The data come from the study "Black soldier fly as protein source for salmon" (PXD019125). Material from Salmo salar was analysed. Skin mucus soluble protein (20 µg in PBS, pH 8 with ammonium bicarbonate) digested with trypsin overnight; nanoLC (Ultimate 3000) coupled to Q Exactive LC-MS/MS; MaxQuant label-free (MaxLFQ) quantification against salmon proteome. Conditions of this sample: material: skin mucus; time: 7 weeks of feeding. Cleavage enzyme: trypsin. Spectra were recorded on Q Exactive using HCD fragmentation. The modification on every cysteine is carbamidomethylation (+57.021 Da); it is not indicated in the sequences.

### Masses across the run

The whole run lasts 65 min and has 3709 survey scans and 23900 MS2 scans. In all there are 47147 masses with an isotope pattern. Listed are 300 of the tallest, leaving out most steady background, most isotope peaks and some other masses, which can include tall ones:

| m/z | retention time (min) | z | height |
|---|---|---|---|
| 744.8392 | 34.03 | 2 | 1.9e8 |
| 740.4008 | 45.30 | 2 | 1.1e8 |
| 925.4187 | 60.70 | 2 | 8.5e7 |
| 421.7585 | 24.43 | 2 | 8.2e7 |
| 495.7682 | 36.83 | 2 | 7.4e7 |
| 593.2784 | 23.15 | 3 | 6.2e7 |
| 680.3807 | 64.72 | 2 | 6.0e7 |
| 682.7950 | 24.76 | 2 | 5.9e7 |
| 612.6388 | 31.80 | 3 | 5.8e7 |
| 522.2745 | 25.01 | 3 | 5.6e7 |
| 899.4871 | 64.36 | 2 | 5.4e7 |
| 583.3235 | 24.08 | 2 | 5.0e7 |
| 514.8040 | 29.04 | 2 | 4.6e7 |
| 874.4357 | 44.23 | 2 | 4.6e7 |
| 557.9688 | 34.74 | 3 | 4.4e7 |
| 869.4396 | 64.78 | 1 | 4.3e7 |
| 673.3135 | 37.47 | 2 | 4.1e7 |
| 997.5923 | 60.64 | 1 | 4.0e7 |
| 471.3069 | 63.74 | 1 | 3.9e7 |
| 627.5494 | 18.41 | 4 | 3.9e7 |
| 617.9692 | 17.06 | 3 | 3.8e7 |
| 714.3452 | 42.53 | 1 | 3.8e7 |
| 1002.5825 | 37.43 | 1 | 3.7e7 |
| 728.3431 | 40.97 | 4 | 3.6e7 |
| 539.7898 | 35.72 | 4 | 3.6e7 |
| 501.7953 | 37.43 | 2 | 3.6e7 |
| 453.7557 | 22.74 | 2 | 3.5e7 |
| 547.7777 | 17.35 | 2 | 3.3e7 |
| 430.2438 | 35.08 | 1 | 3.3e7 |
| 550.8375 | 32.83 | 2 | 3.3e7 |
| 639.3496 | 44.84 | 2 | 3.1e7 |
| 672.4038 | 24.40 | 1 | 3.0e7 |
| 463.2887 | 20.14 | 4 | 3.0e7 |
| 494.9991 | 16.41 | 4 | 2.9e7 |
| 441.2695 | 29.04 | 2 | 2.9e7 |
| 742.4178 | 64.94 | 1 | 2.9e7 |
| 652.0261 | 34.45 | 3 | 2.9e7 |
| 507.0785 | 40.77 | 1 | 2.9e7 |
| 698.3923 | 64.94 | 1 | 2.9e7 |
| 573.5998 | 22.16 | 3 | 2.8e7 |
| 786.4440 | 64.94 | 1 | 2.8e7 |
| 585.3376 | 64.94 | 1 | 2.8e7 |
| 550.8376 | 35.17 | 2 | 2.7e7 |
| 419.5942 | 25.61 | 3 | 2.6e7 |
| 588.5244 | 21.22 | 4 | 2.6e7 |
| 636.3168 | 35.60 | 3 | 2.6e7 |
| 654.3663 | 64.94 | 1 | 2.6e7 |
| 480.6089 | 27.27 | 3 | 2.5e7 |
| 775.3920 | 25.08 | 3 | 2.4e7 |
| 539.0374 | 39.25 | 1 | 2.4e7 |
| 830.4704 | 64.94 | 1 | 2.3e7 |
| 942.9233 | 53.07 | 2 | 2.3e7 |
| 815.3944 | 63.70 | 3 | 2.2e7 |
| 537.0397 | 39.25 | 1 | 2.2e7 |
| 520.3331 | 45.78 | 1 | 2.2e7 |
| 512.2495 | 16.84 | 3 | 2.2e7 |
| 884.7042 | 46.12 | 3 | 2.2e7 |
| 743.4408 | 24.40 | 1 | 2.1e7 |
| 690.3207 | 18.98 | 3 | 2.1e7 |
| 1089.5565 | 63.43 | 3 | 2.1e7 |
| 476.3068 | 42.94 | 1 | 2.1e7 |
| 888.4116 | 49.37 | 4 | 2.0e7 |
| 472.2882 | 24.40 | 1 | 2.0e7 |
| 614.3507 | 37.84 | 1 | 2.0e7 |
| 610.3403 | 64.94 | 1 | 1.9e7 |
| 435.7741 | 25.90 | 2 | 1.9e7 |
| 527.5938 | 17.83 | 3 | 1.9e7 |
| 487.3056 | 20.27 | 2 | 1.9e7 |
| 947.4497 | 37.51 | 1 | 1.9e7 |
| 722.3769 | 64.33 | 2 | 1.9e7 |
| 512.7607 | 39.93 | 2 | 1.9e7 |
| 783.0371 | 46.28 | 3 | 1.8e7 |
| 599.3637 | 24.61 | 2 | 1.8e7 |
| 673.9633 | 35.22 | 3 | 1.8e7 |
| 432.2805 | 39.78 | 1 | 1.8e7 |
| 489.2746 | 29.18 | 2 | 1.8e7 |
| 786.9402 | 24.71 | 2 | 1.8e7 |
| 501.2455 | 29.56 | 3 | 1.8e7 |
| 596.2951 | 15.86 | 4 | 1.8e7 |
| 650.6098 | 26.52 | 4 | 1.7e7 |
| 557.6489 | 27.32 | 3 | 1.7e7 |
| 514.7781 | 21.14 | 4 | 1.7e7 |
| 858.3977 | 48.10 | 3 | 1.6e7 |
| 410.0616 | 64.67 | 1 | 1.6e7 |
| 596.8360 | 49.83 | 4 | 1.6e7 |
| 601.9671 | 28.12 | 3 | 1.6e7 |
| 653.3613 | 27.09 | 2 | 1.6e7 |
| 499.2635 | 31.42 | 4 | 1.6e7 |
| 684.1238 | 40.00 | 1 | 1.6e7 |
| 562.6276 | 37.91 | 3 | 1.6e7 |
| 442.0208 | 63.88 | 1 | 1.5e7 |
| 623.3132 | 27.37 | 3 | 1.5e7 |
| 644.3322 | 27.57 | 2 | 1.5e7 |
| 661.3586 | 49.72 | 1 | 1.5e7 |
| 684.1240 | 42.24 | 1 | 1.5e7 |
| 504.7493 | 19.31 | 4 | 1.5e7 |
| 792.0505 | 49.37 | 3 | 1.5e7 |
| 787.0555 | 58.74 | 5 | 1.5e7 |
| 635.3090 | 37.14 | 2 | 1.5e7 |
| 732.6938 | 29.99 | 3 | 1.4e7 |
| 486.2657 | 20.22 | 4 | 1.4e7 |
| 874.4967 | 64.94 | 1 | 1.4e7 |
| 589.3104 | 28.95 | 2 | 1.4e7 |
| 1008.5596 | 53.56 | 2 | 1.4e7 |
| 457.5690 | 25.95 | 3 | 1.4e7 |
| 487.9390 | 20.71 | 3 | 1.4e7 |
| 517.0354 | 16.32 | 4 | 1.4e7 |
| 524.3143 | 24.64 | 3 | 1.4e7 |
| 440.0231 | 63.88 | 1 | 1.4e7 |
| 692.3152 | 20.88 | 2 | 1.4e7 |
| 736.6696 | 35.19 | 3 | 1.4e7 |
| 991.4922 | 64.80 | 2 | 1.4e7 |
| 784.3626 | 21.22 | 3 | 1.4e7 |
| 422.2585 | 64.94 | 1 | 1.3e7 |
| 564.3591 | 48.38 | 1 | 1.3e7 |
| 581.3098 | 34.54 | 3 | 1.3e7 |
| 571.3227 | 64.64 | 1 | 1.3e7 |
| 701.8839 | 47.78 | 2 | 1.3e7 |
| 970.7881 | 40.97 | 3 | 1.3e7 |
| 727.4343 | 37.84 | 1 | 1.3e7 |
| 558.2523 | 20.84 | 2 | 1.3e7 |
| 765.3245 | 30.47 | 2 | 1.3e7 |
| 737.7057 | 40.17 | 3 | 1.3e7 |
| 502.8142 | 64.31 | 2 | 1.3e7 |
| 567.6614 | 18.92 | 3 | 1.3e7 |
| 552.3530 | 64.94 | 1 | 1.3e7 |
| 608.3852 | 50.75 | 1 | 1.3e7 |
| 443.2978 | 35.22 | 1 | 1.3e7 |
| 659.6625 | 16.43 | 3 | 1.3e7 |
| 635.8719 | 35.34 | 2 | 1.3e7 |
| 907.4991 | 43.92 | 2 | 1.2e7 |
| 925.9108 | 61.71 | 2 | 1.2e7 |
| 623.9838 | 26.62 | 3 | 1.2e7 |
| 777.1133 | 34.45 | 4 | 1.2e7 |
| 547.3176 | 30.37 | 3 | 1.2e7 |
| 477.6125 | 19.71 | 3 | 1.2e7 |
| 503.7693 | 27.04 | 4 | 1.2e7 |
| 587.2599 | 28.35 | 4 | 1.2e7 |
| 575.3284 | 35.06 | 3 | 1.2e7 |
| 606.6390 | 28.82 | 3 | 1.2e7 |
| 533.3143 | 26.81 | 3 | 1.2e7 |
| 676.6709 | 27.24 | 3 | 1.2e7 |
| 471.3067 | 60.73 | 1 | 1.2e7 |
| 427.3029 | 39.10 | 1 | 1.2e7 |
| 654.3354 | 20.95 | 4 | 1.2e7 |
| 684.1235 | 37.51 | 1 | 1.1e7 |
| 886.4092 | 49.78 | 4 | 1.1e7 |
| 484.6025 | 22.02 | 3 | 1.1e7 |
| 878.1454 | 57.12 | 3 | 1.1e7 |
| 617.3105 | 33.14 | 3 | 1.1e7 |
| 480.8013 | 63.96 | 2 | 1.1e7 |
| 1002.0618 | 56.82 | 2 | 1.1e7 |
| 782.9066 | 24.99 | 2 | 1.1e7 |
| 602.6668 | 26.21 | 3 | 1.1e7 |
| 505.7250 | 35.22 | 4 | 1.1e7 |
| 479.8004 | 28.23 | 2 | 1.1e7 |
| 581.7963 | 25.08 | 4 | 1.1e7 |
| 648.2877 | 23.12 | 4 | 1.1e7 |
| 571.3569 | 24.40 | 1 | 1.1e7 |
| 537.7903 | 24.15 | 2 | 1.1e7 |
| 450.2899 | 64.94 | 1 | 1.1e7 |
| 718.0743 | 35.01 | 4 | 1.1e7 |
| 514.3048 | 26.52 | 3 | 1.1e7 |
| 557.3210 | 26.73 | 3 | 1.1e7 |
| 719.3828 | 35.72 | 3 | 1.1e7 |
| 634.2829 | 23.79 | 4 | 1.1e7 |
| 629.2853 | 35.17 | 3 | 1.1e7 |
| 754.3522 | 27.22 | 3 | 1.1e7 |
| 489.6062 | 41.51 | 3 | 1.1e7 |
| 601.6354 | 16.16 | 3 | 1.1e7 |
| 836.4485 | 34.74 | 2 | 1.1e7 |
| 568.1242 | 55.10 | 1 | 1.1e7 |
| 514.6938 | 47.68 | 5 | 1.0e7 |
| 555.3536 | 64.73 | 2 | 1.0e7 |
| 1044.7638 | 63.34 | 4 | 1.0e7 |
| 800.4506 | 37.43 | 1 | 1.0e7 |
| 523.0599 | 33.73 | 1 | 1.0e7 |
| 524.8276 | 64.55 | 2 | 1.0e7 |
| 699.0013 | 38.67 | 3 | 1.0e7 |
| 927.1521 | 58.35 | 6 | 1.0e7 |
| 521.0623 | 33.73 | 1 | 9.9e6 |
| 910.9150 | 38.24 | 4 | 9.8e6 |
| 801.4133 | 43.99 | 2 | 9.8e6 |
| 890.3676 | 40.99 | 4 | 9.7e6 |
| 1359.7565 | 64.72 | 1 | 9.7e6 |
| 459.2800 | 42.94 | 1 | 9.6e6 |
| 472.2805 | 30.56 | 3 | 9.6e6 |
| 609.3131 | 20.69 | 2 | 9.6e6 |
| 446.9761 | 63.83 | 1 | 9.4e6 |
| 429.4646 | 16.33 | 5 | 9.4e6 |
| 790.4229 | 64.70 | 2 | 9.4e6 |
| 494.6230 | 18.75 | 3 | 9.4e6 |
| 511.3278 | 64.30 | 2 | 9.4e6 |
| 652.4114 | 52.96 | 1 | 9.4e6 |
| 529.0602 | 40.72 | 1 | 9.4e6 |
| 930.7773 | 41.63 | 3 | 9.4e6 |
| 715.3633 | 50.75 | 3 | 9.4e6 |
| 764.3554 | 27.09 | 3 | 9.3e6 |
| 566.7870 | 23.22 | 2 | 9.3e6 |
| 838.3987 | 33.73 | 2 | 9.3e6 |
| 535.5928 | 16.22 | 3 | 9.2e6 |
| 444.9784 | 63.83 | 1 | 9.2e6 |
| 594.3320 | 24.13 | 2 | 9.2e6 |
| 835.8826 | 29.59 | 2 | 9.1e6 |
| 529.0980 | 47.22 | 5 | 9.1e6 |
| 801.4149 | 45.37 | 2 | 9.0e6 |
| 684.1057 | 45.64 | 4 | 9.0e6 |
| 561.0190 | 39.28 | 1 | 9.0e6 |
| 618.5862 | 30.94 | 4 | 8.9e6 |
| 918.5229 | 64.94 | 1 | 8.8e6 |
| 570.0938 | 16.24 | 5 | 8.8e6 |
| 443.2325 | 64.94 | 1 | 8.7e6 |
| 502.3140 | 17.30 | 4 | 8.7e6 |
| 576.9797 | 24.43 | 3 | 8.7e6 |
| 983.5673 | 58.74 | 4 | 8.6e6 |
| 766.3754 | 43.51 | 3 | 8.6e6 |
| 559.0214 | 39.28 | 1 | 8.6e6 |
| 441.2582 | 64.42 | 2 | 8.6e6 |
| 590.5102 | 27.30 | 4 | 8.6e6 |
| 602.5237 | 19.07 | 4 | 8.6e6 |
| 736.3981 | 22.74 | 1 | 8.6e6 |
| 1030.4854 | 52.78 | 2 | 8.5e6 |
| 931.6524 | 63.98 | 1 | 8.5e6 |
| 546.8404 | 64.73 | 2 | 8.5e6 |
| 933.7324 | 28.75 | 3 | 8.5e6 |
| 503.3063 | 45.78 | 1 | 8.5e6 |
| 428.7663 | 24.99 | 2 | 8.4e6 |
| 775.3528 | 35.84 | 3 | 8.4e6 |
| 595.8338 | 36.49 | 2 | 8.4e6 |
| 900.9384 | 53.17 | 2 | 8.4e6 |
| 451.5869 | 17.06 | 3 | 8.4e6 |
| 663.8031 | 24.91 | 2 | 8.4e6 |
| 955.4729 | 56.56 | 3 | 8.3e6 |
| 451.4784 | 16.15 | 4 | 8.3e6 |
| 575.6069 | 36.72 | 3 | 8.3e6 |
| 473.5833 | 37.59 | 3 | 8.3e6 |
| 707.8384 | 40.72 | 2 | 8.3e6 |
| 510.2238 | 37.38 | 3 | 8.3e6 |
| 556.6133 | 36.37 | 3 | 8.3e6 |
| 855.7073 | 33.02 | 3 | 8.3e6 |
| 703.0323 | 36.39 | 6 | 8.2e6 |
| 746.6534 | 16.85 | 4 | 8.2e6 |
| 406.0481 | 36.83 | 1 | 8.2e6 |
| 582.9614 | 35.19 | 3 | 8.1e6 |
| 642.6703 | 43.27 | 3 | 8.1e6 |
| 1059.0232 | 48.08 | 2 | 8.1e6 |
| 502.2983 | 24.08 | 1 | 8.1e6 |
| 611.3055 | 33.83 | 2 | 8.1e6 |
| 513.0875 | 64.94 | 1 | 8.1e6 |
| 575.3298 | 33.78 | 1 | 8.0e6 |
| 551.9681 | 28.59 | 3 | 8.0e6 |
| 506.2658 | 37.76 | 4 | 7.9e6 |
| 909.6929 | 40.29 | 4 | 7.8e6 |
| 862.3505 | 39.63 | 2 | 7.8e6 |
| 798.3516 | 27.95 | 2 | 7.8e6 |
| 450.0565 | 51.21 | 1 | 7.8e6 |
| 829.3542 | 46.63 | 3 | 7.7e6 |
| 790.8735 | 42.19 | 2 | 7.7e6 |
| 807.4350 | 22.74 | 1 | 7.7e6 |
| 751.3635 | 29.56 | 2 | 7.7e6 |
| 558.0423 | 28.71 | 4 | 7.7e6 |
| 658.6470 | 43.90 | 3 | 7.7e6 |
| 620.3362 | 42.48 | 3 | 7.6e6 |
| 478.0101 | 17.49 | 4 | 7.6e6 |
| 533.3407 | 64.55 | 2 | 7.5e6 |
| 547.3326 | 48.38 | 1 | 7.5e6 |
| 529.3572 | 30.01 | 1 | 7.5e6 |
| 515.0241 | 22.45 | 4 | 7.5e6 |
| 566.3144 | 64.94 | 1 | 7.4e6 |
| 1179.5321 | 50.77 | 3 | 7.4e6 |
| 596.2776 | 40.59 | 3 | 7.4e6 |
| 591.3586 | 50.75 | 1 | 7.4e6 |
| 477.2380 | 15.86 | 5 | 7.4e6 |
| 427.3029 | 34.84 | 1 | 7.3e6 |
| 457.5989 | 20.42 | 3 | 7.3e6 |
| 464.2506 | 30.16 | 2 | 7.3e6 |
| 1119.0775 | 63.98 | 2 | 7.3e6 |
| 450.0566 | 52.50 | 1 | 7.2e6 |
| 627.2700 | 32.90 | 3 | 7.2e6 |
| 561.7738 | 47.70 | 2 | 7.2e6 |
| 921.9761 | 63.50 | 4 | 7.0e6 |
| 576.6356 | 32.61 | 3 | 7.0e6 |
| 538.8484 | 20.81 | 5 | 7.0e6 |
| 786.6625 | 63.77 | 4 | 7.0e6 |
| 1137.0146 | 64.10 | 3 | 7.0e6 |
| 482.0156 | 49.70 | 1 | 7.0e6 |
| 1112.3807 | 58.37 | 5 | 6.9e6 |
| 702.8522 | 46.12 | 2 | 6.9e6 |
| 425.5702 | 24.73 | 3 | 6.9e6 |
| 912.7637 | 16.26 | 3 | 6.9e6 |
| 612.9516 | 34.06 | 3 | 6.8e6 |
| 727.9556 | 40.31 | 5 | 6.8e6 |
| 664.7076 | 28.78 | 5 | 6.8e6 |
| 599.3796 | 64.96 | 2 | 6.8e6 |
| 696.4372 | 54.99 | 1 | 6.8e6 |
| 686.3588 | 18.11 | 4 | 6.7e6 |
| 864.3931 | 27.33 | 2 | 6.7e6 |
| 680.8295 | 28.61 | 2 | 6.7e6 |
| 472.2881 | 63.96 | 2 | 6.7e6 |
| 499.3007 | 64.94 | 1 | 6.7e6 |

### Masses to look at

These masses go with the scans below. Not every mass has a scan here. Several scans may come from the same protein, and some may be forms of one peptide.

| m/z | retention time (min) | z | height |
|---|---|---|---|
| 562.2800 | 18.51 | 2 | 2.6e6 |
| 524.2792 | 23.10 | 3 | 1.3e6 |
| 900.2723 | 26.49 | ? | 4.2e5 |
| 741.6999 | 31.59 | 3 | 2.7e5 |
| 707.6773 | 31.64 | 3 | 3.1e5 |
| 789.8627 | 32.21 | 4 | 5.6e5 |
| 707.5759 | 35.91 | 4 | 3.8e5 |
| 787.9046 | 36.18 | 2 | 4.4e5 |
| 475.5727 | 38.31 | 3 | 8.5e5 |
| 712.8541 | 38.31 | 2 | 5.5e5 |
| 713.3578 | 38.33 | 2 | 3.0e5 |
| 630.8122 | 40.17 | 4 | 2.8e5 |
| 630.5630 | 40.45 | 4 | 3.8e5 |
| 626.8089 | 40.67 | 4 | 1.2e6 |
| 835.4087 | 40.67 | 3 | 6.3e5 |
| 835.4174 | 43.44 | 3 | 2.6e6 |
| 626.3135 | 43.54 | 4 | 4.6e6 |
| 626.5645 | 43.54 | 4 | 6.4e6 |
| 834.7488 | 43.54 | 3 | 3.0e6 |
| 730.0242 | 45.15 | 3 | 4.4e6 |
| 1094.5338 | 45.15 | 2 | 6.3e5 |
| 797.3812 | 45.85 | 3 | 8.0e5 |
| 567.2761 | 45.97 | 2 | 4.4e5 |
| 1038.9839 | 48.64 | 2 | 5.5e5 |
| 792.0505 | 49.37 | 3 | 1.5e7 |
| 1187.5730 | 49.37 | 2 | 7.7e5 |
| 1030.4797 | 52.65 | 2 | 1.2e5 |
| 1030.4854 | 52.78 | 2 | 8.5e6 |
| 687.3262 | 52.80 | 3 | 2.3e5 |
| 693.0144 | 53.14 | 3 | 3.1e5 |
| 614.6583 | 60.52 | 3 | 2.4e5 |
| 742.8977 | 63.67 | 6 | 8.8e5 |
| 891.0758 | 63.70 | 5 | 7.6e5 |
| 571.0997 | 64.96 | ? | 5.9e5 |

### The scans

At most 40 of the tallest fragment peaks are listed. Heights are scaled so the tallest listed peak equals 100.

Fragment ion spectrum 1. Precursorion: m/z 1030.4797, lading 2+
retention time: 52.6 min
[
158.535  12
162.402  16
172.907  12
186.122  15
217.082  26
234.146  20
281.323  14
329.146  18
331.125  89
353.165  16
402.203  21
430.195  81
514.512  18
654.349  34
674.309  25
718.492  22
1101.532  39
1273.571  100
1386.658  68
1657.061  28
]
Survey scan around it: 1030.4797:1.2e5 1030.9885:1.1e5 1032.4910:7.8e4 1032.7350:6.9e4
Ranked matches:
- TDNVMILGDFNADGSYLSK - 0.90
Assigned peaks: 217.082 is b2+ | 234.146 is y2+ | 329.146 is int. DNV | 331.125 is b3+ | 402.203 is a4+ | 430.195 is b4+ | 654.349 is y6+ | 1101.532 is y10+ | 1273.571 is y12+ | 1386.658 is y13+

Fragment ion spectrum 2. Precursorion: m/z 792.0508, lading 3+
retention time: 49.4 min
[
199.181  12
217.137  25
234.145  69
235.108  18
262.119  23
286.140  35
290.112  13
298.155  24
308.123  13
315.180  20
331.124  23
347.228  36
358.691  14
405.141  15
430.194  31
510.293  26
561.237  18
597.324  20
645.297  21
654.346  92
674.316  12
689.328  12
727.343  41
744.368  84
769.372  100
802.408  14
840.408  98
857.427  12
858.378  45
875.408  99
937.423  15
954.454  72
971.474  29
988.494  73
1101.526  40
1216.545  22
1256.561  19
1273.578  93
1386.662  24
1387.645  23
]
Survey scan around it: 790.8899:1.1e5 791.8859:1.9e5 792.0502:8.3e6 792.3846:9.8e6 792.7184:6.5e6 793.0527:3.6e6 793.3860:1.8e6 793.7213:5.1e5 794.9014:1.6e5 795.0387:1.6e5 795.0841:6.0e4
Compared with scan 1, this peptide measures about 314.19 Da heavier. The peaks in common include that scan's y2+, y6+, y10+, y12+ and y13+. Shifted by that mass: scan 1's b3+ to 645.297 (b5+ here), b4+ to 744.368 (b6+ here).
Ranked matches:
- WKTDNVMILGDFNADGSYLSK - 0.99
Assigned peaks: 234.145 is y2+ | 262.119 is int. FN | 286.140 is int. LGD | 290.112 is int. GSY-H2O | 298.155 is b2-NH3+ | 308.123 is int. GSY | 315.180 is b2+ | 331.124 is int. TDN | 347.228 is y3+ | 430.194 is int. TDNV | 510.293 is y4+ | 597.324 is y5+ | 645.297 is b5+ | 654.346 is y6+ | 727.343 is b6-NH3+ | 744.368 is b6+ | 769.372 is y7+ | 840.408 is y8+ | 858.378 is b7-NH3+ | 875.408 is b7+ | 937.423 is y9-NH3+ | 954.454 is y9+ | 971.474 is b8-NH3+ | 988.494 is b8+ | 1101.526 is y10+ | 1216.545 is y11+ | 1273.578 is y12+ | 1386.662 is y13+

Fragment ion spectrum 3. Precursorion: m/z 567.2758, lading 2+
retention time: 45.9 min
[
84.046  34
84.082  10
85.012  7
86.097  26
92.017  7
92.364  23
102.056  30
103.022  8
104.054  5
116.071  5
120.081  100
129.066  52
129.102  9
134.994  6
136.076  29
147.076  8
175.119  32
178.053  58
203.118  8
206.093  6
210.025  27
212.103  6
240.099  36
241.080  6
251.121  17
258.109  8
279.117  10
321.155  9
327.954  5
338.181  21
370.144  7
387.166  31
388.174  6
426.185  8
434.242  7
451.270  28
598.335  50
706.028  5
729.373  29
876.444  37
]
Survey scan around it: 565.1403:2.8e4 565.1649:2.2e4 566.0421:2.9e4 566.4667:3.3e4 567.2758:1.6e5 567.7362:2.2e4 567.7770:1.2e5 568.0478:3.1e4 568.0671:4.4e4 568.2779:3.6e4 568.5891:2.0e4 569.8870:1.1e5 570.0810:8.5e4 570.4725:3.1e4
Ranked matches:
- EQFMFLYR - 0.99
Assigned peaks: 84.046 is imm E-H2O | 86.097 is imm L/I | 102.056 is a1+ | 104.054 is imm M | 120.081 is imm F | 136.076 is imm Y | 175.119 is y1+ | 240.099 is b2-H2O+ | 241.080 is b2-NH3+ | 251.121 is int. FM-CO | 258.109 is b2+ | 279.117 is int. FM | 321.155 is y2-NH3+ | 338.181 is y2+ | 387.166 is b3-H2O+ | 426.185 is int. FMF | 434.242 is y3-NH3+ | 451.270 is y3+ | 598.335 is y4+ | 729.373 is y5+ | 876.444 is y6+

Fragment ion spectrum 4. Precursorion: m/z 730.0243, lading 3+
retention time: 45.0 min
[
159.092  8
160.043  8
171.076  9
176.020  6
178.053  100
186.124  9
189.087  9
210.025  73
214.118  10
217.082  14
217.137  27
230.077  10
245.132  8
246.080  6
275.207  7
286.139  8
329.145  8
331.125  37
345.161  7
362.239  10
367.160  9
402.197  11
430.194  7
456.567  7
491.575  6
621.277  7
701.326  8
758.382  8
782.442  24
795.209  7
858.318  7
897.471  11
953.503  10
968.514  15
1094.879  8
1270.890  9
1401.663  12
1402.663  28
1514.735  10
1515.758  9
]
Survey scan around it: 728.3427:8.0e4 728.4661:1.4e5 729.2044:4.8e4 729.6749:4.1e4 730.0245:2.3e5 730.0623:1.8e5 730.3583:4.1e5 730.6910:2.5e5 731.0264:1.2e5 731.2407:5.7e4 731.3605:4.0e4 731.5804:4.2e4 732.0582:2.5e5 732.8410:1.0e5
Relative to scan 1, this peptide measures about 128.11 Da heavier. Recurring here: that scan's b2+, b3+ and b4+. Moved by the same mass: scan 1's y6+ to 782.442 (y7+ here), y12+ to 1401.663 (y13+ here), y13+ to 1514.735 (y14+ here).
Ranked matches:
- TDNVMILGDFNADGSYLSKK - 0.99
Assigned peaks: 189.087 is a2+ | 217.082 is b2+ | 275.207 is y2+ | 286.139 is int. LGD | 329.145 is int. DNV | 331.125 is b3+ | 345.161 is int. NVM | 362.239 is y3+ | 402.197 is a4+ | 430.194 is b4+ | 701.326 is y13++ | 782.442 is y7+ | 897.471 is y8+ | 968.514 is y9+ | 1401.663 is y13+ | 1514.735 is y14+

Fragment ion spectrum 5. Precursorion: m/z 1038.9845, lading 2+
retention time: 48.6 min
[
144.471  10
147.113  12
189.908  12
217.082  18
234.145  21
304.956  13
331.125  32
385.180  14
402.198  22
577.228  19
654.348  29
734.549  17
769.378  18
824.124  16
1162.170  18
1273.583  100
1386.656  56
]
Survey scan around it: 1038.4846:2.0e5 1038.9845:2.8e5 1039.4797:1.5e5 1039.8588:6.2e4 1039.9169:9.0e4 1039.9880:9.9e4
Ranked matches:
- TDNVM(+15.99)ILGDFNADGSYLSK selected as M+1 - 0.99
Assigned peaks: 147.113 is y1+ | 217.082 is b2+ | 234.145 is y2+ | 331.125 is b3+ | 577.228 is b5+ | 654.348 is y6+ | 769.378 is y7+ | 1273.583 is y12+ | 1386.656 is y13+

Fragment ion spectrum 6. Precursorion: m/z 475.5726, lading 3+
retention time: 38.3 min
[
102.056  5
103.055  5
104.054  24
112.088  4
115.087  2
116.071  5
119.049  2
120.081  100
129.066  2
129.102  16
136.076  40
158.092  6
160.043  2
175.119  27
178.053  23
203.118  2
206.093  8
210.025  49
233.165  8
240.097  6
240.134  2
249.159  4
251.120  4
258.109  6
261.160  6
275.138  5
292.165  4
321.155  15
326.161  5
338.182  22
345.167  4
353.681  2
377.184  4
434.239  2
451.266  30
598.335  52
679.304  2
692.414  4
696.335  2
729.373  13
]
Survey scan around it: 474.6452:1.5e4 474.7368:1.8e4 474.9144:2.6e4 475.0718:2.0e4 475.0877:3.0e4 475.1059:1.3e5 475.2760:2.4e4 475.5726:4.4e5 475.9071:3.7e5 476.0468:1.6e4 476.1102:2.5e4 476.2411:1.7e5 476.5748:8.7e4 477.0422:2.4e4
Compared with scan 3, the neutral mass is about 291.16 Da heavier. The peaks in common include that scan's y1+, y2+, y3+, y4+ and y5+.
Ranked matches:
- YKEQFMFLYR - 0.99
Assigned peaks: 102.056 is imm E | 104.054 is imm M | 112.088 is imm R-NH3 | 120.081 is imm F | 136.076 is imm Y | 158.092 is y1-NH3+ | 175.119 is y1+ | 233.165 is int. FL-CO | 240.097 is int. EQ-H2O | 258.109 is int. EQ | 261.160 is int. FL | 275.138 is b4++ | 292.165 is b2+ | 321.155 is y2-NH3+ | 338.182 is y2+ | 434.239 is y3-NH3+ | 451.266 is y3+ | 598.335 is y4+ | 679.304 is b5-NH3+ | 696.335 is b5+ | 729.373 is y5+

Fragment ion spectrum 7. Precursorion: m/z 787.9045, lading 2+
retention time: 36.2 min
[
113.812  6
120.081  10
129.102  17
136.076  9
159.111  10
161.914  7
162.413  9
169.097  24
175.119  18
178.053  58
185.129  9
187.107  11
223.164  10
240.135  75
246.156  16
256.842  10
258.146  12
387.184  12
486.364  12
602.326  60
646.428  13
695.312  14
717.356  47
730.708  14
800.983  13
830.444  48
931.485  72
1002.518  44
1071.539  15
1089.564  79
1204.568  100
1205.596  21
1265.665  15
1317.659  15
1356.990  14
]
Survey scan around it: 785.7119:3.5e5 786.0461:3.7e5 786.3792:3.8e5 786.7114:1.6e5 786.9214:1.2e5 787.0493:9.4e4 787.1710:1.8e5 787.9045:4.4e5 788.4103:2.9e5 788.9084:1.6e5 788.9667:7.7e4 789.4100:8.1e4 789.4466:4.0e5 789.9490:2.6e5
Ranked matches:
- VSALDSATLDQVEAR - 0.99
Assigned peaks: 159.111 is a2+ | 169.097 is b2-H2O+ | 175.119 is y1+ | 185.129 is int. AL | 187.107 is b2+ | 240.135 is b3-H2O+ | 246.156 is y2+ | 258.146 is b3+ | 602.326 is y5+ | 717.356 is y6+ | 830.444 is y7+ | 931.485 is y8+ | 1002.518 is y9+ | 1071.539 is y10-H2O+ | 1089.564 is y10+ | 1204.568 is y11+ | 1317.659 is y12+

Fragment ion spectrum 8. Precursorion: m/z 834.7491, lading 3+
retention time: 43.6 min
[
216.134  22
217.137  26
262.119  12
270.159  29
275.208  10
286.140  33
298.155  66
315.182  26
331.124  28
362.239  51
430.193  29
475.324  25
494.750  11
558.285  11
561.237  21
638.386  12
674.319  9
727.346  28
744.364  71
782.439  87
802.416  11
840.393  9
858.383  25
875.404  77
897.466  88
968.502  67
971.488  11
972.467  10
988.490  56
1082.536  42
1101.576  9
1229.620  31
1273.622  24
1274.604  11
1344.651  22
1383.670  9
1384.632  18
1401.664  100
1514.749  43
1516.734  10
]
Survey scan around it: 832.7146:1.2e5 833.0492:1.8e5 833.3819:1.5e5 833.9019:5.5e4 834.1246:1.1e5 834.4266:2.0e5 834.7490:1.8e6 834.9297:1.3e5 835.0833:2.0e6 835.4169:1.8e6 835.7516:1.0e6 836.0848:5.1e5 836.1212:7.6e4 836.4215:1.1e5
Relative to scan 2, this peptide measures about 128.09 Da heavier. The peaks in common include that scan's b2+, b6+, b7+ and b8+. Shifted by that mass: scan 2's y2+ to 362.239 (y3+ here), y3+ to 475.324 (y4+ here), y4+ to 638.386 (y5+ here), y6+ to 782.439 (y7+ here), y7+ to 897.466 (y8+ here).
Ranked matches:
- WKTDNVMILGDFNADGSYLSKK - 0.99
Assigned peaks: 216.134 is int. SK | 262.119 is int. FN | 275.208 is y2+ | 286.140 is int. LGD | 298.155 is b2-NH3+ | 315.182 is b2+ | 331.124 is int. TDN | 362.239 is y3+ | 430.193 is int. TDNV | 475.324 is y4+ | 494.750 is b8++ | 638.386 is y5+ | 727.346 is b6-NH3+ | 744.364 is b6+ | 782.439 is y7+ | 858.383 is b7-NH3+ | 875.404 is b7+ | 897.466 is y8+ | 968.502 is y9+ | 988.490 is b8+ | 1082.536 is y10+ | 1101.576 is b9+ | 1229.620 is y11+ | 1273.622 is b11+ | 1344.651 is y12+ | 1384.632 is y13-NH3+ | 1401.664 is y13+ | 1514.749 is y14+ | 1516.734 is b13-H2O+

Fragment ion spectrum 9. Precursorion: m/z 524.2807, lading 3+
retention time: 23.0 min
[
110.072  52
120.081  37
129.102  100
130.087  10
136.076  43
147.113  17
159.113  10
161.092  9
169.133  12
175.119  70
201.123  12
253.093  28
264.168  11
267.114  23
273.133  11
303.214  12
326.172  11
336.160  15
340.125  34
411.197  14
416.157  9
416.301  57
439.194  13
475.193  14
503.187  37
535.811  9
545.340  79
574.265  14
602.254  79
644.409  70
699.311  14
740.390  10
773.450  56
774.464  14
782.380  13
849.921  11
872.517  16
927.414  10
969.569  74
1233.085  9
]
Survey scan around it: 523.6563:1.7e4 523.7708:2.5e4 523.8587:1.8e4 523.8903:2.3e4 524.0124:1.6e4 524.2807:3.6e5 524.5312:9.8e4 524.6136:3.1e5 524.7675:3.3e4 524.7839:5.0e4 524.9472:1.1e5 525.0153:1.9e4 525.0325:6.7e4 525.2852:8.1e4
Ranked matches:
- VSDHYPVEVELKR - 0.99
Assigned peaks: 110.072 is imm H | 136.076 is imm Y | 159.113 is a2+ | 175.119 is y1+ | 253.093 is int. DH | 264.168 is y4-H2O++ | 303.214 is y2+ | 326.172 is int. PVE | 340.125 is int. SDH | 411.197 is a4+ | 416.157 is int. DHY | 416.301 is y3+ | 439.194 is b4+ | 503.187 is int. SDHY | 545.340 is y4+ | 574.265 is a5+ | 602.254 is b5+ | 644.409 is y5+ | 699.311 is b6+ | 773.450 is y6+ | 872.517 is y7+ | 927.414 is b8+ | 969.569 is y8+

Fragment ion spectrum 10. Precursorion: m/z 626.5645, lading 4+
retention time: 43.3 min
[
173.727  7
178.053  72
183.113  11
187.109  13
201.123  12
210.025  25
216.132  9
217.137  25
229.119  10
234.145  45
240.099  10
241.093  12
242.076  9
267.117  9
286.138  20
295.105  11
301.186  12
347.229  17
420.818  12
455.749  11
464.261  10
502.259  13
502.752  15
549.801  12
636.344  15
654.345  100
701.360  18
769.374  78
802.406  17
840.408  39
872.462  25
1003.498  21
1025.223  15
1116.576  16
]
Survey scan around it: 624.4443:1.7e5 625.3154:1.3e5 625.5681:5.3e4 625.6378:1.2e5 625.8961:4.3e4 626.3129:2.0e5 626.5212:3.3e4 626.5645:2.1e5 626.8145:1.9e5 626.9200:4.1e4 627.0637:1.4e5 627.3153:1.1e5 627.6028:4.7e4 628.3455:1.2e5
Ranked matches:
- KWKTDNVMILGDFNADGSYLSK selected as M+1 - 0.90
Assigned peaks: 183.113 is int. LS-H2O | 201.123 is int. LS | 216.132 is y2-H2O+ | 234.145 is y2+ | 286.138 is int. LGD | 347.229 is y3+ | 502.259 is b8++ | 636.344 is y6-H2O+ | 654.345 is y6+ | 701.360 is b12++ | 769.374 is y7+ | 840.408 is y8+ | 872.462 is b7+ | 1003.498 is b8+ | 1116.576 is b9+

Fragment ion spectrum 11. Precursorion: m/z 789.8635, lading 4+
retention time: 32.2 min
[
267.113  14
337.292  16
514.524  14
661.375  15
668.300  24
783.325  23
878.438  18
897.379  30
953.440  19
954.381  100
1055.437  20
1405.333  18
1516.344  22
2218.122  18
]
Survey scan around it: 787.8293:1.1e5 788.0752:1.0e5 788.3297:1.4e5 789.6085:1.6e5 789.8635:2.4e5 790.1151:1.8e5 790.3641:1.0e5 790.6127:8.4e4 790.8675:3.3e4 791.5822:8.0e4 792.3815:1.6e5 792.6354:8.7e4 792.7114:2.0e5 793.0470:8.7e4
Ranked matches:
- SDKNFHWLIKDDVDTTANTGNDNTYDR selected as M+1 - 0.60
Assigned peaks: 668.300 is y5+ | 783.325 is y6+ | 954.381 is y8+ | 1055.437 is y9+

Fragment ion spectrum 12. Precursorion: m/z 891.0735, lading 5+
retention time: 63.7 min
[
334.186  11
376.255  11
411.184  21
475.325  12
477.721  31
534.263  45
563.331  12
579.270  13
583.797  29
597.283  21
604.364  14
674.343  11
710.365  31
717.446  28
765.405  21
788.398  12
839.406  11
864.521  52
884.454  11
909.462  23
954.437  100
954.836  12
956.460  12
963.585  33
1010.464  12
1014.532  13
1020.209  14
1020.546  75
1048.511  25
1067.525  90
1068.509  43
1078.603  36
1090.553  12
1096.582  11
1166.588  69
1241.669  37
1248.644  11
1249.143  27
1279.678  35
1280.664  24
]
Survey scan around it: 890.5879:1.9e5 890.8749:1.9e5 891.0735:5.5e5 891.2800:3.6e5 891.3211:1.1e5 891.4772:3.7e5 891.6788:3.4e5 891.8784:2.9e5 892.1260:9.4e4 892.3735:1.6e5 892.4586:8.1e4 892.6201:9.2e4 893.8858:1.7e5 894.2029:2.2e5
Ranked matches:
- CLHSVLEDLVLIPVHTKPEDSVKELDELYDVFLEVTKK selected as M+1 - 0.99
Assigned peaks: 334.186 is int. PVH | 376.255 is y3+ | 411.184 is b3+ | 475.325 is y4+ | 477.721 is b8++ | 534.263 is b9++ | 563.331 is int. PVHTK | 579.270 is b5-H2O+ | 583.797 is b10++ | 597.283 is b5+ | 604.364 is y5+ | 710.365 is b6+ | 717.446 is y6+ | 839.406 is b7+ | 864.521 is y7+ | 954.437 is b8+ | 954.836 is y24+++ | 963.585 is y8+ | 1020.209 is y26+++ | 1020.546 is y26+++ isotope | 1067.525 is b9+ | 1078.603 is y9+ | 1166.588 is b10+ | 1241.669 is y10+ | 1248.644 is y21++ | 1249.143 is y21++ isotope | 1279.678 is b11+

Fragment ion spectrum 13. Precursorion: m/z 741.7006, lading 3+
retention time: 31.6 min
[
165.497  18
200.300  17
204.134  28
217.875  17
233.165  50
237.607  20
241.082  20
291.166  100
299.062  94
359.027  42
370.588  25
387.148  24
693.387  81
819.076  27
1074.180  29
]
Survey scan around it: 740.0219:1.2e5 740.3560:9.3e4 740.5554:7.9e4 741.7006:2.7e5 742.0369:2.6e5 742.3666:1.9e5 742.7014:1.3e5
Ranked matches:
- LFQECCPQSTDRVVLVSGK - 0.60
Assigned peaks: 204.134 is y2+ | 233.165 is a2+ | 291.166 is y3+ | 693.387 is y13++

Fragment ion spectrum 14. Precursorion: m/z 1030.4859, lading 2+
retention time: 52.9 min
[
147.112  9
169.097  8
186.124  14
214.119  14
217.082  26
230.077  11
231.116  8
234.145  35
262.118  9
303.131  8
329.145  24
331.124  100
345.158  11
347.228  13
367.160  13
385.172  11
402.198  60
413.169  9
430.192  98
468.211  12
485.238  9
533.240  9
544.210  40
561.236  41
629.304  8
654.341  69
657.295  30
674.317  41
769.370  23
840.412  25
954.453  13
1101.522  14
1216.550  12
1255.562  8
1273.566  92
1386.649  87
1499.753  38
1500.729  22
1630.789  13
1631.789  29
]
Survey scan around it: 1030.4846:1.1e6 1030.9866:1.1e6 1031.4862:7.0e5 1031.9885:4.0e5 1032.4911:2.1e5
Same precursor as scan 1 and at about the same time. Recurring here: that scan's b2+, b3+, b4+, y2+, y6+, y10+, y12+ and y13+.
Ranked matches:
- TDNVMILGDFNADGSYLSK - 0.99
Assigned peaks: 147.112 is y1+ | 186.124 is int. NV-CO | 214.119 is int. NV | 217.082 is b2+ | 230.077 is int. DN | 231.116 is int. VM | 234.145 is y2+ | 262.118 is int. FN | 303.131 is a3+ | 329.145 is int. DNV | 331.124 is b3+ | 345.158 is int. NVM | 347.228 is y3+ | 402.198 is a4+ | 413.169 is b4-NH3+ | 430.192 is b4+ | 533.240 is a5+ | 544.210 is b5-NH3+ | 561.236 is b5+ | 654.341 is y6+ | 657.295 is b6-NH3+ | 674.317 is b6+ | 769.370 is y7+ | 840.412 is y8+ | 954.453 is y9+ | 1101.522 is y10+ | 1216.550 is y11+ | 1255.562 is y12-H2O+ | 1273.566 is y12+ | 1386.649 is y13+ | 1499.753 is y14+ | 1630.789 is y15+

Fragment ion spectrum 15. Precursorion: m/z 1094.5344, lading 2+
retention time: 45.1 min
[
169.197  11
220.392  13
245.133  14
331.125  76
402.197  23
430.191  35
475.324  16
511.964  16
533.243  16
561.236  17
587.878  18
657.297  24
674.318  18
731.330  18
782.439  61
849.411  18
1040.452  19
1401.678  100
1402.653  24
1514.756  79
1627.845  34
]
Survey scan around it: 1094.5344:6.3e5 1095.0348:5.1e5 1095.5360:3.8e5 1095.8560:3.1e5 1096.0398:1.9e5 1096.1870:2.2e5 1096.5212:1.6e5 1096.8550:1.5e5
Same neutral mass as scan 4, at another charge and at about the same time. Shared peaks include scan 4's b3+, b4+, y7+, y13+ and y14+.
Ranked matches:
- TDNVMILGDFNADGSYLSKK - 0.90
Assigned peaks: 245.133 is int. MI | 331.125 is b3+ | 402.197 is a4+ | 430.191 is b4+ | 475.324 is y4+ | 533.243 is a5+ | 561.236 is b5+ | 657.297 is b6-NH3+ | 674.318 is b6+ | 782.439 is y7+ | 1401.678 is y13+ | 1514.756 is y14+ | 1627.845 is y15+

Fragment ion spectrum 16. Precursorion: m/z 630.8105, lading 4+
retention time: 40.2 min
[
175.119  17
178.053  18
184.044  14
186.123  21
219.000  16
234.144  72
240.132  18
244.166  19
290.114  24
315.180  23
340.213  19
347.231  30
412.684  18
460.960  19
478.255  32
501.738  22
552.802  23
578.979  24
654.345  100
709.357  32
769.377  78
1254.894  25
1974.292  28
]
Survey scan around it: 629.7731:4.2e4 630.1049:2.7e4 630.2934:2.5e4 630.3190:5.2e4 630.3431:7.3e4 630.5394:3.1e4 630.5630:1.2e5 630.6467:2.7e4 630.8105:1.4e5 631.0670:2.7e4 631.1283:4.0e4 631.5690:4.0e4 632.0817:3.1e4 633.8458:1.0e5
Ranked matches:
- KWKTDNVM(+15.99)ILGDFN(+0.98)ADGSYLSK selected as M+1 - 0.55
- KWKTDNVM(+15.99)ILGDFNADGSYLSK selected as M+2 - 0.25
- KWKTDN(+0.98)VM(+15.99)ILGDFNADGSYLSK selected as M+1 - 0.10
Assigned peaks, assuming the first: 234.144 is y2+ | 315.180 is b2+ | 347.231 is y3+ | 501.738 is b8-NH3++ | 654.345 is y6+ | 709.357 is b12++ | 769.377 is y7+

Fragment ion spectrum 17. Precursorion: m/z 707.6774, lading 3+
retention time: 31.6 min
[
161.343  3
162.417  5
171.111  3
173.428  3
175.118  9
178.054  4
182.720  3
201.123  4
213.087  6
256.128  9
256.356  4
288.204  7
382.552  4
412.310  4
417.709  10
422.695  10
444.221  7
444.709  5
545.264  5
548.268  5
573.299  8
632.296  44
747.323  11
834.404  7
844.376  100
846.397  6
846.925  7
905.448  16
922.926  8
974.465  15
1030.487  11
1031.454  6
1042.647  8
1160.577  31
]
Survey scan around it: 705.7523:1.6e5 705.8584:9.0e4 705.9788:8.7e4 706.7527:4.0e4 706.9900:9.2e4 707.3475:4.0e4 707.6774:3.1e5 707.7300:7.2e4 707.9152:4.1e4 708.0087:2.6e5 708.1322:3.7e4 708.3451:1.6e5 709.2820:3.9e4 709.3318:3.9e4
Ranked matches:
- SLRTDFNASVSVPDSSGPER - 0.85
- ALRTDYNASVSVPDSSGPER - 0.15
Assigned peaks, assuming the first: 175.118 is y1+ | 201.123 is b2+ | 213.087 is int. PD | 417.709 is b7++ | 422.695 is y8++ | 444.221 is b8-H2O++ | 444.709 is b8-NH3++ | 545.264 is y5+ | 573.299 is b5+ | 632.296 is y6+ | 747.323 is y7+ | 834.404 is b7+ | 844.376 is y8+ | 905.448 is b8+ | 974.465 is b9-H2O+ | 1030.487 is y10+ | 1160.577 is b11-H2O+

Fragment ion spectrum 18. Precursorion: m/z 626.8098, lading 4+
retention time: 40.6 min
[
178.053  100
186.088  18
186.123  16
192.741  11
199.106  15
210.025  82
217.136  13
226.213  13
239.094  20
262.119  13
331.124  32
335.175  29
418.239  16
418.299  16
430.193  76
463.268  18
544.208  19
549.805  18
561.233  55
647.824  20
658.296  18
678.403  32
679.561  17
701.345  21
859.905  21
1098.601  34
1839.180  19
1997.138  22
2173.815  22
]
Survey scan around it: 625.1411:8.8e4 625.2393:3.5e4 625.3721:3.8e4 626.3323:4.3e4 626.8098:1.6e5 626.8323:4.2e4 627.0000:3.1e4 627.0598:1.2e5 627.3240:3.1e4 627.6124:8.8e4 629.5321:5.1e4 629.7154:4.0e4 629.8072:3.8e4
Compared with scan 15, this peptide measures about 316.16 Da heavier. Shared peaks include scan 15's b3+, b4+ and b5+. Moved by the same mass: scan 15's y7+ to 1098.601 (y10+ here).
Ranked matches:
- TDNVMILGDFNADGSYLSKKGMK - 0.90
Assigned peaks: 331.124 is b3+ | 335.175 is y3+ | 430.193 is b4+ | 463.268 is y4+ | 544.208 is b5-NH3+ | 549.805 is y10++ | 561.233 is b5+ | 678.403 is y6+ | 1098.601 is y10+

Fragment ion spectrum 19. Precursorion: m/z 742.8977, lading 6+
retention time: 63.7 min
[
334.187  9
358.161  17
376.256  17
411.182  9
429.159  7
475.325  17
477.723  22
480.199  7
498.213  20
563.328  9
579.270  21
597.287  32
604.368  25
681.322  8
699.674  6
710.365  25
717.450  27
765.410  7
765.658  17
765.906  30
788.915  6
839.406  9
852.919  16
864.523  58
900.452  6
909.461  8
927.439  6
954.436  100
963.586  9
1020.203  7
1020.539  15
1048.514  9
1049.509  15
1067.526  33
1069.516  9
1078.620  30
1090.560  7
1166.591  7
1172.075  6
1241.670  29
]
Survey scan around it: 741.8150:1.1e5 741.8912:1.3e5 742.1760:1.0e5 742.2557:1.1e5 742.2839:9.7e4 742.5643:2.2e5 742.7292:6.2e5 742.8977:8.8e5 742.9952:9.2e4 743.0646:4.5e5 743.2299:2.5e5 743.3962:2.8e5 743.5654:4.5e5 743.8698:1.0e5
Ranked matches:
- CLHSVLEDLVLIPVHTKPEDSVKELDELYDVFLEVTKK selected as M+2 - 0.90
Assigned peaks: 334.187 is int. PVH | 358.161 is int. LED | 376.256 is y3+ | 411.182 is b3+ | 429.159 is int. PEDS | 475.325 is y4+ | 477.723 is b8++ | 480.199 is b4-H2O+ | 498.213 is b4+ | 563.328 is int. PVHTK | 579.270 is b5-H2O+ | 597.287 is b5+ | 604.368 is y5+ | 710.365 is b6+ | 717.450 is y6+ | 839.406 is b7+ | 864.523 is y7+ | 954.436 is b8+ | 963.586 is y8+ | 1020.203 is y26+++ | 1020.539 is y26+++ isotope | 1049.509 is b9-H2O+ | 1067.526 is b9+ | 1078.620 is y9+ | 1166.591 is b10+ | 1241.670 is y10+

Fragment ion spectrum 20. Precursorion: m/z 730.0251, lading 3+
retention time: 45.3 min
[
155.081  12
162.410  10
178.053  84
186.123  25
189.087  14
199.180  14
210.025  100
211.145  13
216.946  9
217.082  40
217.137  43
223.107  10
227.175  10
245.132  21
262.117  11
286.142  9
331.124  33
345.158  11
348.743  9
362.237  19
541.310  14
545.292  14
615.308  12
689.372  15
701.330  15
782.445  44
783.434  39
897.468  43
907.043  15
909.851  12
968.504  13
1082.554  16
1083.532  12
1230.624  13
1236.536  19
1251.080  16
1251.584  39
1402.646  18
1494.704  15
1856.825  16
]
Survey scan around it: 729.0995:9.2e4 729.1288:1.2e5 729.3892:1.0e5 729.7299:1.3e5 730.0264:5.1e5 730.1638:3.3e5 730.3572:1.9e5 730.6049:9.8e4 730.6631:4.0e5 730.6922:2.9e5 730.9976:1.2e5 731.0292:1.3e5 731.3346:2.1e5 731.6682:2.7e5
The same precursor as scan 4 and at about the same time. Recurring here: that scan's b2+, b3+, y3+, y7+, y8+, y9+ and y13++.
Ranked matches:
- TDNVMILGDFNADGSYLSKK - 0.90
Assigned peaks: 189.087 is a2+ | 217.082 is b2+ | 286.142 is int. LGD | 331.124 is b3+ | 345.158 is int. NVM | 362.237 is y3+ | 615.308 is y11++ | 701.330 is y13++ | 782.445 is y7+ | 897.468 is y8+ | 968.504 is y9+ | 1082.554 is y10+

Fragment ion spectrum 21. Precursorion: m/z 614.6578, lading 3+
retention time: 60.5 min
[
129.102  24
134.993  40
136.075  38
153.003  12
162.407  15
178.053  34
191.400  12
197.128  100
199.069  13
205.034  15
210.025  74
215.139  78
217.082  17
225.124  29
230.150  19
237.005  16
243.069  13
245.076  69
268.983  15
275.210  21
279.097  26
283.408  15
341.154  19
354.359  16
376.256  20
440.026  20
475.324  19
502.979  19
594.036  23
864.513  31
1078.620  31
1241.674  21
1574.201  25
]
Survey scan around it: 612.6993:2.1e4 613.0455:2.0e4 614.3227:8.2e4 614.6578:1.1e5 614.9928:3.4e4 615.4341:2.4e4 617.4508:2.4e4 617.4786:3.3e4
Ranked matches:
- ELDELYDVFLEVTKK selected as M+1 - 0.90
Assigned peaks: 129.102 is y1-H2O+ | 136.075 is imm Y | 215.139 is a2+ | 225.124 is b2-H2O+ | 275.210 is y2+ | 376.256 is y3+ | 475.324 is y4+ | 864.513 is y7+ | 1078.620 is y9+ | 1241.674 is y10+

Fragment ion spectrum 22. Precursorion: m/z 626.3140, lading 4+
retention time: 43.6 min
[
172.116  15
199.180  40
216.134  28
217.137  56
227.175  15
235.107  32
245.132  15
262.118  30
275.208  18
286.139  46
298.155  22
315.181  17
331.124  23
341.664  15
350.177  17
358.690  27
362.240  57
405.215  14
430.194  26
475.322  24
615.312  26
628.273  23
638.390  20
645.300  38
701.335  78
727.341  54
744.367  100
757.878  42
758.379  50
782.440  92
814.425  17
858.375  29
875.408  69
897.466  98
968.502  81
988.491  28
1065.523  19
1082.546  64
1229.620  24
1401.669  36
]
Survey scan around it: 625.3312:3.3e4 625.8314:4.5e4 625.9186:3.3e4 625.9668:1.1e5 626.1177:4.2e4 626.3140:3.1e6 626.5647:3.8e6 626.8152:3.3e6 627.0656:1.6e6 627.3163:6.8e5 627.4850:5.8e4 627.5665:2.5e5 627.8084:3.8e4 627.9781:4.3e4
The same neutral mass as scan 8, in a different charge state and at about the same time. Shared peaks include scan 8's y4+, y5+, y7+, y8+, y9+, y10+, y11+ and y13+.
Ranked matches:
- WKTDNVMILGDFNADGSYLSKK - 0.99
Assigned peaks: 199.180 is int. IL-CO | 216.134 is int. SK | 217.137 is int. MI-CO | 227.175 is int. IL | 245.132 is int. MI | 262.118 is int. FN | 275.208 is y2+ | 286.139 is int. LGD | 298.155 is b2-NH3+ | 315.181 is b2+ | 331.124 is int. TDN | 362.240 is y3+ | 430.194 is int. TDNV | 475.322 is y4+ | 615.312 is y11++ | 628.273 is b5-NH3+ | 638.390 is y5+ | 645.300 is b5+ | 701.335 is y13++ | 727.341 is b6-NH3+ | 744.367 is b6+ | 757.878 is y14++ | 758.379 is y14++ isotope | 782.440 is y7+ | 814.425 is y15++ | 858.375 is b7-NH3+ | 875.408 is b7+ | 897.466 is y8+ | 968.502 is y9+ | 988.491 is b8+ | 1065.523 is y10-NH3+ | 1082.546 is y10+ | 1229.620 is y11+ | 1401.669 is y13+

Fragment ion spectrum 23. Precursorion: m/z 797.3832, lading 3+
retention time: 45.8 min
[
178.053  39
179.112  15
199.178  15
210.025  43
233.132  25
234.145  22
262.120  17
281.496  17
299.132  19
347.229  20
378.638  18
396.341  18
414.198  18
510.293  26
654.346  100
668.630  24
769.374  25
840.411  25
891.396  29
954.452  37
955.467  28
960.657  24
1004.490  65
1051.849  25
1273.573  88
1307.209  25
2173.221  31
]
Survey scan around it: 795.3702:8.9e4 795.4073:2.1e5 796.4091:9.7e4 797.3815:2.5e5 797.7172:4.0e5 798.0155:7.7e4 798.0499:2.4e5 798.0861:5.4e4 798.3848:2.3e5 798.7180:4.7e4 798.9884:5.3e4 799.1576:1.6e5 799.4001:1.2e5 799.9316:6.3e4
Against scan 2, this peptide measures about 16.00 Da heavier. Recurring here: scan 2's y2+, y3+, y4+, y6+, y7+, y8+, y9+ and y12+. Moved by the same mass: that scan's b7+ to 891.396, b8+ to 1004.490.
Ranked matches:
- WKTDNVM(+15.99)ILGDFNADGSYLSK - 0.95
Assigned peaks: 234.145 is y2+ | 262.120 is int. FN | 347.229 is y3+ | 510.293 is y4+ | 654.346 is y6+ | 769.374 is y7+ | 840.411 is y8+ | 891.396 is b7+ | 954.452 is y9+ | 1004.490 is b8+ | 1273.573 is y12+

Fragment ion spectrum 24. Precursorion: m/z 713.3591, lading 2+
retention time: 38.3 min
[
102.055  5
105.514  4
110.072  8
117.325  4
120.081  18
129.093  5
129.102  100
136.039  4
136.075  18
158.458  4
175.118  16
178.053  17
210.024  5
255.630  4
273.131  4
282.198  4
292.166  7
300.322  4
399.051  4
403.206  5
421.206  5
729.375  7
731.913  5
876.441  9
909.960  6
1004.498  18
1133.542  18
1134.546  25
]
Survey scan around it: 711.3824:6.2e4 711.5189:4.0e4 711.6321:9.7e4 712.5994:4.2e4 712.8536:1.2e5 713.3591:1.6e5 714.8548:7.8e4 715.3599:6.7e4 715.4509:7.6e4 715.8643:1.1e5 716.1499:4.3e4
Ranked matches:
- YKEQFMFLYR selected as M+1 - 0.99
Assigned peaks: 102.055 is imm E | 120.081 is imm F | 136.075 is imm Y | 175.118 is y1+ | 292.166 is b2+ | 421.206 is b3+ | 729.375 is y5+ | 876.441 is y6+ | 1004.498 is y7+ | 1133.542 is y8+ | 1134.546 is y8+ isotope

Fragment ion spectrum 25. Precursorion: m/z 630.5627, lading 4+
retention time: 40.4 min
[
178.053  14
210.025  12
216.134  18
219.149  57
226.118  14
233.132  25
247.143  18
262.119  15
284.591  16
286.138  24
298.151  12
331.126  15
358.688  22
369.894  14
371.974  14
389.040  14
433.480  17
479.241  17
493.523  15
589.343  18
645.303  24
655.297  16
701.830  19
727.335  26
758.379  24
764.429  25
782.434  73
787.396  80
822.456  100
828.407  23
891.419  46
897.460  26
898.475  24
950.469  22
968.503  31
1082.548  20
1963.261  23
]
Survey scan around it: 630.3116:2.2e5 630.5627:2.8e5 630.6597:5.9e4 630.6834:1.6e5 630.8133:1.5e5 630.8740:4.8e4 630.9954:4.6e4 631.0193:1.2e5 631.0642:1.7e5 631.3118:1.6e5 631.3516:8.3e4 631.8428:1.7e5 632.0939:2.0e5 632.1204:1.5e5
Ranked matches:
- WKTDNVM(+15.99)ILGDFNADGSYLSKK selected as M+1 - 0.85
Assigned peaks: 286.138 is int. LGD | 298.151 is b2-NH3+ | 331.126 is int. TDN | 645.303 is b5+ | 727.335 is b6-NH3+ | 764.429 is y7-H2O+ | 782.434 is y7+ | 891.419 is b7+ | 897.460 is y8+ | 968.503 is y9+ | 1082.548 is y10+

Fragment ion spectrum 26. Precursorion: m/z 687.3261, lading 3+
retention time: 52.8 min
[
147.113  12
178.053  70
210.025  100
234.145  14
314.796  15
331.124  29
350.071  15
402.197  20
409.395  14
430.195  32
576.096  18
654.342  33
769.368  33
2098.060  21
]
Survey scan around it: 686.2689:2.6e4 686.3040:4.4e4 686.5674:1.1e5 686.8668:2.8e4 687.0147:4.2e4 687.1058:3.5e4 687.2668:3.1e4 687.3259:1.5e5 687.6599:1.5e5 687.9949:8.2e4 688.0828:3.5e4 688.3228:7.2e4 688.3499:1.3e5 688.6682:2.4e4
The same neutral mass as scan 14, at another charge and at about the same time. Shared peaks include that scan's b3+, b4+, y1+, y2+, y6+ and y7+.
Ranked matches:
- TDNVMILGDFNADGSYLSK - 0.90
Assigned peaks: 147.113 is y1+ | 234.145 is y2+ | 331.124 is b3+ | 402.197 is a4+ | 430.195 is b4+ | 654.342 is y6+ | 769.368 is y7+

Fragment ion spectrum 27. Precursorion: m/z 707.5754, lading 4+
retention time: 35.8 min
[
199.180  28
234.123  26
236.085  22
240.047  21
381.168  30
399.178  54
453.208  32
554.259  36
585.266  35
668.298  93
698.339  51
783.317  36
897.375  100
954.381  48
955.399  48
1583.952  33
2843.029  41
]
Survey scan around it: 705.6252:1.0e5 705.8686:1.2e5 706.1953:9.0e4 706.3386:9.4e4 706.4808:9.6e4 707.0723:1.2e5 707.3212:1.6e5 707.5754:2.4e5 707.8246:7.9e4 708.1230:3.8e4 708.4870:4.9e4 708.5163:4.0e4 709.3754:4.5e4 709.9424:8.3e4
Ranked matches:
- NFHWLIKDDVDTTANTGNDNTYDR selected as M+2 - 0.90
Assigned peaks: 234.123 is a2+ | 381.168 is b3-H2O+ | 399.178 is b3+ | 453.208 is y3+ | 554.259 is y4+ | 585.266 is b4+ | 668.298 is y5+ | 698.339 is b5+ | 783.317 is y6+ | 897.375 is y7+ | 954.381 is y8+

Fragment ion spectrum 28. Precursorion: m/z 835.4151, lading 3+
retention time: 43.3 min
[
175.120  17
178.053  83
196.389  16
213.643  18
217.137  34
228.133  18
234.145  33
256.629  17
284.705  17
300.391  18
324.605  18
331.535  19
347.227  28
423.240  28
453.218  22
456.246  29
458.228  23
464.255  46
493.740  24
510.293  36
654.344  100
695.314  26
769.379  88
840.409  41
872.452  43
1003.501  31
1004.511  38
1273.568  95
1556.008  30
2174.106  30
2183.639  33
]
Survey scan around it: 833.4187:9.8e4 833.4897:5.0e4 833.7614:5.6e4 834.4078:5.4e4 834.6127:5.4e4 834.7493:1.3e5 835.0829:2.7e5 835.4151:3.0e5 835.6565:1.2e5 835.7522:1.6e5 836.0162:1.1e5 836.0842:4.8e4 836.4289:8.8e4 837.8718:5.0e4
Ranked matches:
- KWKTDNVMILGDFNADGSYLSK selected as M+2 - 0.90
Assigned peaks: 234.145 is y2+ | 347.227 is y3+ | 493.740 is b8-NH3++ | 510.293 is y4+ | 654.344 is y6+ | 769.379 is y7+ | 840.409 is y8+ | 872.452 is b7+ | 1003.501 is b8+ | 1004.511 is b8+ isotope | 1273.568 is y12+

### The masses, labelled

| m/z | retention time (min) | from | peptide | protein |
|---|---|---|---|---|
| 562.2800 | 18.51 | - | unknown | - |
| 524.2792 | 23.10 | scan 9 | VSDHYPVEVELKR | Deoxyribonuclease (A0ABM3DRJ2) |
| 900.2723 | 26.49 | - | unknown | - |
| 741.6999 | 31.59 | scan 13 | LFQECCPQSTDRVVLVSGK (uncertain) | HNRPK, if the peptide is right |
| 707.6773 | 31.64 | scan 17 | SLRTDFNASVSVPDSSGPER | HNRPK |
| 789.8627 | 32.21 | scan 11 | SDKNFHWLIKDDVDTTANTGNDNTYDR selected as M+1 (uncertain) | Deoxyribonuclease (A0ABM3DRJ2), if the peptide is right |
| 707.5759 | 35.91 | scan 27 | NFHWLIKDDVDTTANTGNDNTYDR selected as M+2 | Deoxyribonuclease (A0ABM3DRJ2) |
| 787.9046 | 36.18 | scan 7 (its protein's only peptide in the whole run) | VSALDSATLDQVEAR | DCTN2 (rests on one peptide) |
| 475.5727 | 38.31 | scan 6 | YKEQFMFLYR | Deoxyribonuclease (A0ABM3DRJ2) |
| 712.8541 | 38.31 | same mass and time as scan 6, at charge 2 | YKEQFMFLYR | Deoxyribonuclease (A0ABM3DRJ2) |
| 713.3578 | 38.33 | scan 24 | YKEQFMFLYR selected as M+1 | Deoxyribonuclease (A0ABM3DRJ2) |
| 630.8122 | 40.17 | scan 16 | KWKTDNVM(+15.99)ILGDFN(+0.98)ADGSYLSK selected as M+1 (uncertain) | Deoxyribonuclease (A0ABM3DRJ2) |
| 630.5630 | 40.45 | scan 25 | WKTDNVM(+15.99)ILGDFNADGSYLSKK selected as M+1 | Deoxyribonuclease (A0ABM3DRJ2) |
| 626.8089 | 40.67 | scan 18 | TDNVMILGDFNADGSYLSKKGMK | Deoxyribonuclease (A0ABM3DRJ2) |
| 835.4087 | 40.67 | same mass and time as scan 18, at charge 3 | TDNVMILGDFNADGSYLSKKGMK | Deoxyribonuclease (A0ABM3DRJ2) |
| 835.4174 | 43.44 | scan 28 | KWKTDNVMILGDFNADGSYLSK selected as M+2 | Deoxyribonuclease (A0ABM3DRJ2) |
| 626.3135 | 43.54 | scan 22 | WKTDNVMILGDFNADGSYLSKK | Deoxyribonuclease (A0ABM3DRJ2) |
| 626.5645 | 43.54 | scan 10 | KWKTDNVMILGDFNADGSYLSK selected as M+1 | Deoxyribonuclease (A0ABM3DRJ2) |
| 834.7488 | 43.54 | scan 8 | WKTDNVMILGDFNADGSYLSKK | Deoxyribonuclease (A0ABM3DRJ2) |
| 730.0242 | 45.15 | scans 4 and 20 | TDNVMILGDFNADGSYLSKK | Deoxyribonuclease (A0ABM3DRJ2) |
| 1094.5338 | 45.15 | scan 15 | TDNVMILGDFNADGSYLSKK | Deoxyribonuclease (A0ABM3DRJ2) |
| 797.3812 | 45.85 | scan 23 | WKTDNVM(+15.99)ILGDFNADGSYLSK | Deoxyribonuclease (A0ABM3DRJ2) |
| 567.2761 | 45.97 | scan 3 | EQFMFLYR | Deoxyribonuclease (A0ABM3DRJ2) |
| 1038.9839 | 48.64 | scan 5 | TDNVM(+15.99)ILGDFNADGSYLSK selected as M+1 | Deoxyribonuclease (A0ABM3DRJ2) |
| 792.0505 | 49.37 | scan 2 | WKTDNVMILGDFNADGSYLSK | Deoxyribonuclease (A0ABM3DRJ2) |
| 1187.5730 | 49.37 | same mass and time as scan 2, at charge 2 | WKTDNVMILGDFNADGSYLSK | Deoxyribonuclease (A0ABM3DRJ2) |
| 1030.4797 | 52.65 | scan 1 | TDNVMILGDFNADGSYLSK | Deoxyribonuclease (A0ABM3DRJ2) |
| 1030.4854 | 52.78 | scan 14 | TDNVMILGDFNADGSYLSK | Deoxyribonuclease (A0ABM3DRJ2) |
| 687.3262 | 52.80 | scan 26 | TDNVMILGDFNADGSYLSK | Deoxyribonuclease (A0ABM3DRJ2) |
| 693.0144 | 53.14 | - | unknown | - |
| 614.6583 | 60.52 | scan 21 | ELDELYDVFLEVTKK selected as M+1 | Deoxyribonuclease (A0ABM3DRJ2) |
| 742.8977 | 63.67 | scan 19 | CLHSVLEDLVLIPVHTKPEDSVKELDELYDVFLEVTKK selected as M+2 | Deoxyribonuclease (A0ABM3DRJ2) |
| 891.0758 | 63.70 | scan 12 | CLHSVLEDLVLIPVHTKPEDSVKELDELYDVFLEVTKK selected as M+1 | Deoxyribonuclease (A0ABM3DRJ2) |
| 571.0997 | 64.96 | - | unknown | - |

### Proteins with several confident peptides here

- Scans 1, 2, 3, 4, 5, 6, 8, 9, 10, 12, 14, 15, 16, 18, 19, 20, 21, 22, 23, 24, 25, 26, 27 and 28: 12 peptides of Deoxyribonuclease (LOC106599407, A0ABM3DRJ2). These scans cover residues 77-86, 120-182, 191-214 and 250-262 of its 274 residues. Scan 11 may belong here too.